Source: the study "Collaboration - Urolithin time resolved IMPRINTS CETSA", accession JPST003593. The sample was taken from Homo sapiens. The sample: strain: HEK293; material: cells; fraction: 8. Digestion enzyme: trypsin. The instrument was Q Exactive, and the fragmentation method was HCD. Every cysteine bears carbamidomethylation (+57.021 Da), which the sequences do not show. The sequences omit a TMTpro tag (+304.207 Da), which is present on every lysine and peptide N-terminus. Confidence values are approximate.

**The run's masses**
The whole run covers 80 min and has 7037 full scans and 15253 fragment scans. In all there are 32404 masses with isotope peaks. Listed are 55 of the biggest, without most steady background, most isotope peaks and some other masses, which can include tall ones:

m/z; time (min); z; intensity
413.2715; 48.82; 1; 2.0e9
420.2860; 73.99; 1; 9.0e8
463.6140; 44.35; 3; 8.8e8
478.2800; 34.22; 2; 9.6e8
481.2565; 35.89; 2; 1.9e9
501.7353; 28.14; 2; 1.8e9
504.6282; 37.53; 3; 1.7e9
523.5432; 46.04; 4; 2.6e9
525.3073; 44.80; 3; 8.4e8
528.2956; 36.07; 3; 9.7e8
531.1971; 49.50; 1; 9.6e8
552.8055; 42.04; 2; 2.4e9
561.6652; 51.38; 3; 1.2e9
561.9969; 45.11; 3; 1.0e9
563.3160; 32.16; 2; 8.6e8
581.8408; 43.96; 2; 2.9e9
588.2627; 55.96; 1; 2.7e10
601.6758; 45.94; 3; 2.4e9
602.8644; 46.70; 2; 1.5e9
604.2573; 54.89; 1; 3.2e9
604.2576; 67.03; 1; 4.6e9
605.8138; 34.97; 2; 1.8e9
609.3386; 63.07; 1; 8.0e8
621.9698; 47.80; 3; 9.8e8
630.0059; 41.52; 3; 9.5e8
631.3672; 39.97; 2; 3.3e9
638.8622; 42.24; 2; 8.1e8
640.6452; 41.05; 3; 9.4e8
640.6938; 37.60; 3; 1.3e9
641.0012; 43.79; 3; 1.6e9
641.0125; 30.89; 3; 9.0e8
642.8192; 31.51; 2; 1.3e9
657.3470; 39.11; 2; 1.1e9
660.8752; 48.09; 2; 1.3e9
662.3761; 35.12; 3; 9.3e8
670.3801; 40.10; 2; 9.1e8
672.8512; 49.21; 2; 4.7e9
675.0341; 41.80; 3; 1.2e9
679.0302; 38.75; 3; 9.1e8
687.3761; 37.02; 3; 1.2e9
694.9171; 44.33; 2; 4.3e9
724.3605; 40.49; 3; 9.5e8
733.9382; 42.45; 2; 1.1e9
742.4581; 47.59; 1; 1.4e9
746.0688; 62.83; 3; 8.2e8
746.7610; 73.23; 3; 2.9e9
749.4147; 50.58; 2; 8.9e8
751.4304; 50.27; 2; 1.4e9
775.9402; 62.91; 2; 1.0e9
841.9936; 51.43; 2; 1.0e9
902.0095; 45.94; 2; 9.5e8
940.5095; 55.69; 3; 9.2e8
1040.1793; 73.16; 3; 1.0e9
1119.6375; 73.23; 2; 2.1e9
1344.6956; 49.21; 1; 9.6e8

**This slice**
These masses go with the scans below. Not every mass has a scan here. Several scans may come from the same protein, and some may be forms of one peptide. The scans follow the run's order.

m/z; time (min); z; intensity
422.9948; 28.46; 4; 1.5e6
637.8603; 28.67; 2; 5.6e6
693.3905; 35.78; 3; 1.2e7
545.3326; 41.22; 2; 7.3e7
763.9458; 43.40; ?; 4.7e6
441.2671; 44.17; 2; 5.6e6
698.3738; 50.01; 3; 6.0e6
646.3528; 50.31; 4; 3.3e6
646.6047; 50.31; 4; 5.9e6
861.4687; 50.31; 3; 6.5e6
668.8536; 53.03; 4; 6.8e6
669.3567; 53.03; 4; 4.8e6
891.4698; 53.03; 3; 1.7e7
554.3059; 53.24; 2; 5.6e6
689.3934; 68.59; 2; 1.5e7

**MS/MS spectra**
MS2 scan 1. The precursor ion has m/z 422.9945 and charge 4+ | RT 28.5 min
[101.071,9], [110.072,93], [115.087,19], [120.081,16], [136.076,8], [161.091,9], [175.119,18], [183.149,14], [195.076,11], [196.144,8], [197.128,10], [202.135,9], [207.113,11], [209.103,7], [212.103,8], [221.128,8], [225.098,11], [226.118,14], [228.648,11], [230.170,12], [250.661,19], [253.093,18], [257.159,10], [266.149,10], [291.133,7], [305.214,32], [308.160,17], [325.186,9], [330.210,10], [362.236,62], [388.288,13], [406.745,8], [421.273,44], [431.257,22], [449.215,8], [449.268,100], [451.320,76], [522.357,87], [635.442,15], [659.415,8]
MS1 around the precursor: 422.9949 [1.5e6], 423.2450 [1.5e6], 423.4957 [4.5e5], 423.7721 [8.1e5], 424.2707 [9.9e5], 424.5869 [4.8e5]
Marked peaks: 451.320 -> y1 | 522.357 -> y2 | 659.415 -> y3 | 330.210 -> y3++ | 362.236 -> b1 | 449.268 -> b2 | 431.257 -> b2-H2O | 421.273 -> a2 | 209.103 -> int. HA | 225.098 -> int. DH-CO | 226.118 -> int. PQ | 253.093 -> int. DH | 101.071 -> imm(Q) | 110.072 -> imm(H) | 305.214 -> intact tag
Possible sequences:
#1 GSPQQIDHAK | 99%
Protein: Far upstream element-binding protein 2 (KHSRP, Q92945)

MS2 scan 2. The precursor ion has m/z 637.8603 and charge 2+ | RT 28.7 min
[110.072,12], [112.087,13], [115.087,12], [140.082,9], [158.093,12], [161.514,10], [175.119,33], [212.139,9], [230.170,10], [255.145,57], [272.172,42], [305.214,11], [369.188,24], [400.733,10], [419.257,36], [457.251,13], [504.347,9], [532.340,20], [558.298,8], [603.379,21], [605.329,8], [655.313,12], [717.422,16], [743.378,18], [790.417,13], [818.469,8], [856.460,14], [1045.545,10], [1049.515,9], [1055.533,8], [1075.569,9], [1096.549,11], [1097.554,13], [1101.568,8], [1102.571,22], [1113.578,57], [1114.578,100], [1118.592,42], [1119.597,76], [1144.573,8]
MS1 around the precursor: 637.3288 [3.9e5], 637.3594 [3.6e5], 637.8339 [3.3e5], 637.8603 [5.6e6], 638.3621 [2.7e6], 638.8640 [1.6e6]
Marked peaks: 175.119 -> y1 | 272.172 -> y2 | 457.251 -> y4 | 558.298 -> y5 | 743.378 -> y7 | 856.460 -> y8 | 419.257 -> b1 | 532.340 -> b2 | 603.379 -> b3 | 717.422 -> b4 | 818.469 -> b5 | 158.093 -> y1-NH3 | 255.145 -> y2-NH3 | 369.188 -> y3-NH3 | 655.313 -> y6-NH3 | 504.347 -> a2 | 112.087 -> imm(R-NH3) | 305.214 -> intact tag
Possible sequences:
#1 NLANTANPR | 99%
Protein: CTTNBP2 N-terminal-like protein (CTTNBP2NL, Q9P2B4)

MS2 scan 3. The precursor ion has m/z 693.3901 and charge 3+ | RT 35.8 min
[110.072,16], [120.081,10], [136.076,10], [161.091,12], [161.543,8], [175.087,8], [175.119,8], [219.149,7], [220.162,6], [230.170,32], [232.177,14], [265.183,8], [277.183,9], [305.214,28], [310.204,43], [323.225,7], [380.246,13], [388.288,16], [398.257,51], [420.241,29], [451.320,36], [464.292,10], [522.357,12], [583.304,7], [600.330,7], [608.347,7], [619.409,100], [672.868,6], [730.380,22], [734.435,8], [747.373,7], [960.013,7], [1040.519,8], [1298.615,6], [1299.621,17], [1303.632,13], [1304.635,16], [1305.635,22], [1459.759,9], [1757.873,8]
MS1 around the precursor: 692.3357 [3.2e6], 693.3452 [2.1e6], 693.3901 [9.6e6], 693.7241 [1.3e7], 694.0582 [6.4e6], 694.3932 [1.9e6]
Marked peaks: 451.320 -> y1 | 522.357 -> y2 | 619.409 -> y3 | 734.435 -> y4 | 420.241 -> b1 | 583.304 -> b2 | 608.347 -> b5++ | 672.868 -> b6++ | 1459.759 -> b7 | 730.380 -> b7++ | 136.076 -> imm(Y) | 305.214 -> intact tag
Possible sequences:
#1 DYKAEEDPAK | 99%
Protein: Phosphatidylinositol transfer protein alpha isoform (PITPNA, Q00169)

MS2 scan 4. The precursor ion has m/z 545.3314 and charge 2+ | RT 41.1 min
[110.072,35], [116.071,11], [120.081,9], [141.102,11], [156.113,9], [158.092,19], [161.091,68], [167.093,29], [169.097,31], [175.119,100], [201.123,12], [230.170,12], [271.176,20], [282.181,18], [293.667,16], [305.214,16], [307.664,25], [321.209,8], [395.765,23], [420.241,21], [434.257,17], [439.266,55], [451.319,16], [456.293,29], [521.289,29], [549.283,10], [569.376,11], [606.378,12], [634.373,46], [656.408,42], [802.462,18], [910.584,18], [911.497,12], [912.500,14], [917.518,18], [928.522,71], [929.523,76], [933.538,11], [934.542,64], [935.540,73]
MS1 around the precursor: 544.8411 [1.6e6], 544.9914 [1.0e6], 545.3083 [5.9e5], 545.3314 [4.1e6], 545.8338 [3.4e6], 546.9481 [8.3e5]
Marked peaks: 175.119 -> y1 | 456.293 -> y4 | 569.376 -> y5 | 656.408 -> y6 | 434.257 -> b1 | 521.289 -> b2 | 634.373 -> b3 | 802.462 -> b5 | 158.092 -> y1-NH3 | 271.176 -> y2-NH3 | 439.266 -> y4-NH3 | 606.378 -> a3 | 282.181 -> int. LPA | 305.214 -> intact tag
Possible sequences:
#1 ESLPALR | 98%
Protein: Dynamin-2 (DNM2, P50570)

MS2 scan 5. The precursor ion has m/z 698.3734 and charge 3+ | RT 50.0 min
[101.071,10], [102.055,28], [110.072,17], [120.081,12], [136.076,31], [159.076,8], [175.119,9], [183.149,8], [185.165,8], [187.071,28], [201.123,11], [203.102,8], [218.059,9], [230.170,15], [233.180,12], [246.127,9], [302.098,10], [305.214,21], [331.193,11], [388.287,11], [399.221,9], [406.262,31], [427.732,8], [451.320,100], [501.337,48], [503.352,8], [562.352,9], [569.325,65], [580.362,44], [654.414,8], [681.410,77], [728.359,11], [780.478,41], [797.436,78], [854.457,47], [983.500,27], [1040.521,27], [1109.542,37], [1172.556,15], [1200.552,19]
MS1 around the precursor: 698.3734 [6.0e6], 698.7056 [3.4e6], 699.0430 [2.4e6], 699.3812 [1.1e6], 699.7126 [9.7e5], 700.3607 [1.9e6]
Marked peaks: 451.320 -> y1 | 580.362 -> y2 | 681.410 -> y3 | 780.478 -> y4 | 406.262 -> b1 | 569.325 -> b2 | 797.436 -> b4 | 854.457 -> b5 | 983.500 -> b6 | 1040.521 -> b7 | 1200.552 -> b8 | 562.352 -> y2-H2O | 654.414 -> a3 | 1172.556 -> a8 | 159.076 -> int. GE-CO | 187.071 -> int. GE | 201.123 -> int. VT | 218.059 -> int. GC | 302.098 -> int. DGE | 102.055 -> imm(E) | 136.076 -> imm(Y) | 305.214 -> intact tag
Possible sequences:
#1 TYLDGEGCIVTEK | 99%
Protein: DNA polymerase delta subunit 3 (POLD3, Q15054)

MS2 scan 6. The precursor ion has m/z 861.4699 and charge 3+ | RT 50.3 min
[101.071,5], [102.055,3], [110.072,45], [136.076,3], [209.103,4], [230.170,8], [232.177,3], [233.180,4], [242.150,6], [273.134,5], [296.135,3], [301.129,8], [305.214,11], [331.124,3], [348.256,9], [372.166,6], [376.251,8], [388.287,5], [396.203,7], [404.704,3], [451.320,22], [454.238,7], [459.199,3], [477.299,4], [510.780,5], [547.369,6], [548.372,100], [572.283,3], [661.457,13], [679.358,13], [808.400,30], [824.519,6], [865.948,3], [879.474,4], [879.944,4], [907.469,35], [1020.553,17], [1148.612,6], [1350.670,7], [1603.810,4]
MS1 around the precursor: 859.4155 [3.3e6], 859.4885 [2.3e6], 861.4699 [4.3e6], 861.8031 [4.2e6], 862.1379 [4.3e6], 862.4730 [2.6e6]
Marked peaks: 451.320 -> y1 | 548.372 -> y2 | 661.457 -> y3 | 824.519 -> y4 | 376.251 -> b1 | 477.299 -> b2 | 679.358 -> b4 | 808.400 -> b5 | 907.469 -> b6 | 1020.553 -> b7 | 1148.612 -> b8 | 1350.670 -> b10 | 879.944 -> b14++ | 1603.810 -> b13-H2O | 348.256 -> a1 | 879.474 -> a6 | 209.103 -> int. AH | 242.150 -> int. LQ | 273.134 -> int. HY-CO | 296.135 -> int. SAH | 301.129 -> int. HY | 331.124 -> int. QSD | 372.166 -> int. AHY | 459.199 -> int. SAHY | 101.071 -> imm(Q) | 102.055 -> imm(E) | 110.072 -> imm(H) | 136.076 -> imm(Y) | 305.214 -> intact tag
Possible sequences:
#1 ATSDEVLQSDLSAHYIPK | 99%
Protein: Protein phosphatase 1E (PPM1E, Q8WY54)

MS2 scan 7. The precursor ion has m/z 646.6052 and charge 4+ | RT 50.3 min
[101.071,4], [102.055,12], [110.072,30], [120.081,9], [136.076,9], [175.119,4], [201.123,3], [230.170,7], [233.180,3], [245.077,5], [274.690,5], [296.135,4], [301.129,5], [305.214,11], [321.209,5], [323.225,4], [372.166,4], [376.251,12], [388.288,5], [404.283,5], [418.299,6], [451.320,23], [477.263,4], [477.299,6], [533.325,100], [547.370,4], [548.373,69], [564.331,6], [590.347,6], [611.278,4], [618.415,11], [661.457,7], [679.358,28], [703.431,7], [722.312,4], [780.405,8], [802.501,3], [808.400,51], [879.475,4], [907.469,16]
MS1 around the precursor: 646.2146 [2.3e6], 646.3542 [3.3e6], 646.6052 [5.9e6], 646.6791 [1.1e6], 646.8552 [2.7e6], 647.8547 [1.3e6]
Marked peaks: 451.320 -> y1 | 548.373 -> y2 | 274.690 -> y2++ | 661.457 -> y3 | 376.251 -> b1 | 477.299 -> b2 | 564.331 -> b3 | 679.358 -> b4 | 808.400 -> b5 | 907.469 -> b6 | 780.405 -> a5 | 879.475 -> a6 | 201.123 -> int. LS | 245.077 -> int. DE | 296.135 -> int. SAH | 301.129 -> int. HY | 372.166 -> int. AHY | 101.071 -> imm(Q) | 102.055 -> imm(E) | 110.072 -> imm(H) | 136.076 -> imm(Y) | 305.214 -> intact tag
Possible sequences:
#1 ATSDEVLQSDLSAHYIPK picked at isotope +1 | 99%
Protein: Protein phosphatase 1E (PPM1E, Q8WY54)

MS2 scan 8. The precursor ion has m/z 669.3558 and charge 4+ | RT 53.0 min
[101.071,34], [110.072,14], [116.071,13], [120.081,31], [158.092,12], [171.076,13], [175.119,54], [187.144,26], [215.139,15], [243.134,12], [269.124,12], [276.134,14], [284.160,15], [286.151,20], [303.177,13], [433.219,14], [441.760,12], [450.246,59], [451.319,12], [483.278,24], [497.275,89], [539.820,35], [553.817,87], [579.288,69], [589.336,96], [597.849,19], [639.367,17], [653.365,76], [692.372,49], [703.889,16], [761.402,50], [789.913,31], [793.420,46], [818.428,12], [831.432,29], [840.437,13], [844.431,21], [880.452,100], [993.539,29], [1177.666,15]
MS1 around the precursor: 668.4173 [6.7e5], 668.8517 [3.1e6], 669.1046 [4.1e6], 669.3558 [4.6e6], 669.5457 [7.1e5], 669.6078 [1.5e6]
Marked peaks: 175.119 -> y1 | 303.177 -> y2 | 450.246 -> y3 | 579.288 -> y4 | 692.372 -> y5 | 793.420 -> y6 | 880.452 -> y7 | 993.539 -> b5 | 497.275 -> b5++ | 553.817 -> b6++ | 1177.666 -> b7 | 589.336 -> b7++ | 653.365 -> b8++ | 703.889 -> b9++ | 761.402 -> b10++ | 789.913 -> b11++ | 840.437 -> b12++ | 158.092 -> y1-NH3 | 286.151 -> y2-NH3 | 433.219 -> y3-NH3 | 831.432 -> b12-H2O++ | 187.144 -> int. TL-CO | 215.139 -> int. TL | 243.134 -> int. LE | 276.134 -> int. FQ | 101.071 -> imm(Q) | 120.081 -> imm(F)
Possible sequences:
#1 RFEQQLAQTDGTLSTLEFQR picked at isotope +2 | 99%
Protein: Charged multivesicular body protein 4a (CHMP4A, Q9BY43)

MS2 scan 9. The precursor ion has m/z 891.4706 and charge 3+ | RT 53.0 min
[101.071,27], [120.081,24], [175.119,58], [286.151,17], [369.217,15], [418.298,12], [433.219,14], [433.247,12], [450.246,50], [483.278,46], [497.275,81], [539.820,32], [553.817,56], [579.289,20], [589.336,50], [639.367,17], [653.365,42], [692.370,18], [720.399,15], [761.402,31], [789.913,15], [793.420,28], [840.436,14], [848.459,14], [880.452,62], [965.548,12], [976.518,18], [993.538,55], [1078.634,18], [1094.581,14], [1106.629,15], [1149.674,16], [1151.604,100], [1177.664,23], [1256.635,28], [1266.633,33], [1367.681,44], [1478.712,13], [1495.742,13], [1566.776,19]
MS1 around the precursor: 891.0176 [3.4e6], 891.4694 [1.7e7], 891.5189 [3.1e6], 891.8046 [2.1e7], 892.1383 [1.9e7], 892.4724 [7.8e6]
Marked peaks: 175.119 -> y1 | 450.246 -> y3 | 579.289 -> y4 | 692.370 -> y5 | 793.420 -> y6 | 880.452 -> y7 | 1094.581 -> y9 | 1151.604 -> y10 | 1266.633 -> y11 | 1367.681 -> y12 | 1495.742 -> y13 | 1566.776 -> y14 | 369.217 -> b3++ | 433.247 -> b4++ | 993.538 -> b5 | 497.275 -> b5++ | 1106.629 -> b6 | 553.817 -> b6++ | 1177.664 -> b7 | 589.336 -> b7++ | 653.365 -> b8++ | 761.402 -> b10++ | 789.913 -> b11++ | 840.436 -> b12++ | 286.151 -> y2-NH3 | 433.219 -> y3-NH3 | 1478.712 -> y13-NH3 | 720.399 -> b3-NH3 | 848.459 -> b4-NH3 | 976.518 -> b5-NH3 | 965.548 -> a5 | 1078.634 -> a6 | 1149.674 -> a7 | 101.071 -> imm(Q) | 120.081 -> imm(F)
Possible sequences:
#1 RFEQQLAQTDGTLSTLEFQR | 99%
Protein: Charged multivesicular body protein 4a (CHMP4A, Q9BY43)

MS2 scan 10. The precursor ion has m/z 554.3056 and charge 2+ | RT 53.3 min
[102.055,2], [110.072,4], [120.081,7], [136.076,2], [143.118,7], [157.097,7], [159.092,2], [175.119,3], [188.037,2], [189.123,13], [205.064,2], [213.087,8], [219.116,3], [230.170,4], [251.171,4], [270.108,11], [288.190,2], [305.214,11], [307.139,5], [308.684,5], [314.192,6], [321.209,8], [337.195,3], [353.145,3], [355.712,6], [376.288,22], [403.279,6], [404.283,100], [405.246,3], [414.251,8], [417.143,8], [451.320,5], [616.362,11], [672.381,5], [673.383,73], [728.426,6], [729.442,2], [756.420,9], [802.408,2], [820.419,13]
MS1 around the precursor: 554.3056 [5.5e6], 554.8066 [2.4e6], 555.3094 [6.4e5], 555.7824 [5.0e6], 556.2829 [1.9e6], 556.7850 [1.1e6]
Marked peaks: 189.123 -> y2 | 288.190 -> y3 | 404.283 -> b1 | 616.362 -> b3 | 673.383 -> b4 | 820.419 -> b5 | 756.420 -> b5-CH4SO | 802.408 -> b5-H2O | 376.288 -> a1 | 157.097 -> int. VG | 205.064 -> int. GM(ox) | 213.087 -> int. PD | 270.108 -> int. PDG | 417.143 -> int. PDGM(ox) | 305.214 -> intact tag
Possible sequences:
#1 VPDGM(ox)VGL | 99%
Protein: Far upstream element-binding protein 2 (KHSRP, Q92945)

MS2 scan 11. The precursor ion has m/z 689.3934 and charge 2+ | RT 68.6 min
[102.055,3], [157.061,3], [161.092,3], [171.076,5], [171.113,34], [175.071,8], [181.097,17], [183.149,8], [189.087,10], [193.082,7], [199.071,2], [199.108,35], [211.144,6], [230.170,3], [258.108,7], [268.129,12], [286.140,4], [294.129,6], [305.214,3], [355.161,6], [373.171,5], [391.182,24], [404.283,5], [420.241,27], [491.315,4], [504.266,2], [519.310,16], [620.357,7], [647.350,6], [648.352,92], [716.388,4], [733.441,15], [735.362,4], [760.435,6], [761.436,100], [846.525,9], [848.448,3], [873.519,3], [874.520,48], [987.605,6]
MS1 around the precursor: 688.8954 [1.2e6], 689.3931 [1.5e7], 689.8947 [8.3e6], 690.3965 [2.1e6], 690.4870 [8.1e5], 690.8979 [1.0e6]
Marked peaks: 193.082 -> y2 | 294.129 -> y3 | 391.182 -> y4 | 504.266 -> y5 | 420.241 -> b1 | 519.310 -> b2 | 648.352 -> b3 | 761.436 -> b4 | 874.520 -> b5 | 987.605 -> b6 | 175.071 -> y2-H2O | 373.171 -> y4-H2O | 491.315 -> a2 | 620.357 -> a3 | 733.441 -> a4 | 846.525 -> a5 | 161.092 -> int. TS-CO | 171.076 -> int. TS-H2O | 171.113 -> int. PT-CO | 181.097 -> int. PT-H2O | 183.149 -> int. LP-CO | 189.087 -> int. TS | 199.108 -> int. PT | 211.144 -> int. LP | 268.129 -> int. PTS-H2O | 286.140 -> int. PTS | 102.055 -> imm(E) | 305.214 -> intact tag
Possible sequences:
#1 DVELLLPTSS | 99%
Protein: CTTNBP2 N-terminal-like protein (CTTNBP2NL, Q9P2B4)

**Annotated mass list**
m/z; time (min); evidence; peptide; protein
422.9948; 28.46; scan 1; GSPQQIDHAK; KHSRP
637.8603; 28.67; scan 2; NLANTANPR; CTTNBP2NL
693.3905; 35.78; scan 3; DYKAEEDPAK; PITPNA
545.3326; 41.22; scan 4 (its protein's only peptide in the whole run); ESLPALR; DNM2 (rests on one peptide)
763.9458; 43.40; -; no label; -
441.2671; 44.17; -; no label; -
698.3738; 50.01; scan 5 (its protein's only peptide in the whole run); TYLDGEGCIVTEK; POLD3 (rests on one peptide)
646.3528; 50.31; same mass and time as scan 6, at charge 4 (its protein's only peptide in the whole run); ATSDEVLQSDLSAHYIPK; PPM1E (rests on one peptide)
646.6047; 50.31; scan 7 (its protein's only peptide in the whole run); ATSDEVLQSDLSAHYIPK picked at isotope +1; PPM1E (rests on one peptide)
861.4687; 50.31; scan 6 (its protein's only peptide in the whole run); ATSDEVLQSDLSAHYIPK; PPM1E (rests on one peptide)
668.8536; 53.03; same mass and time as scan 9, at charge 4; RFEQQLAQTDGTLSTLEFQR; CHMP4A
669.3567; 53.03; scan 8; RFEQQLAQTDGTLSTLEFQR picked at isotope +2; CHMP4A
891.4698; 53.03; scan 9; RFEQQLAQTDGTLSTLEFQR; CHMP4A
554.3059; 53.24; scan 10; VPDGM(ox)VGL; KHSRP
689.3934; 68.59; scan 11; DVELLLPTSS; CTTNBP2NL

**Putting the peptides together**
- Scans 1 and 10: 2 peptides of Far upstream element-binding protein 2 (KHSRP, Q92945). These scans cover residues 151-158 and 479-488 of its 711 residues.
- Scans 2 and 11: 2 peptides of CTTNBP2 N-terminal-like protein (CTTNBP2NL, Q9P2B4). These scans cover residues 535-543 and 630-639 of its 639 residues.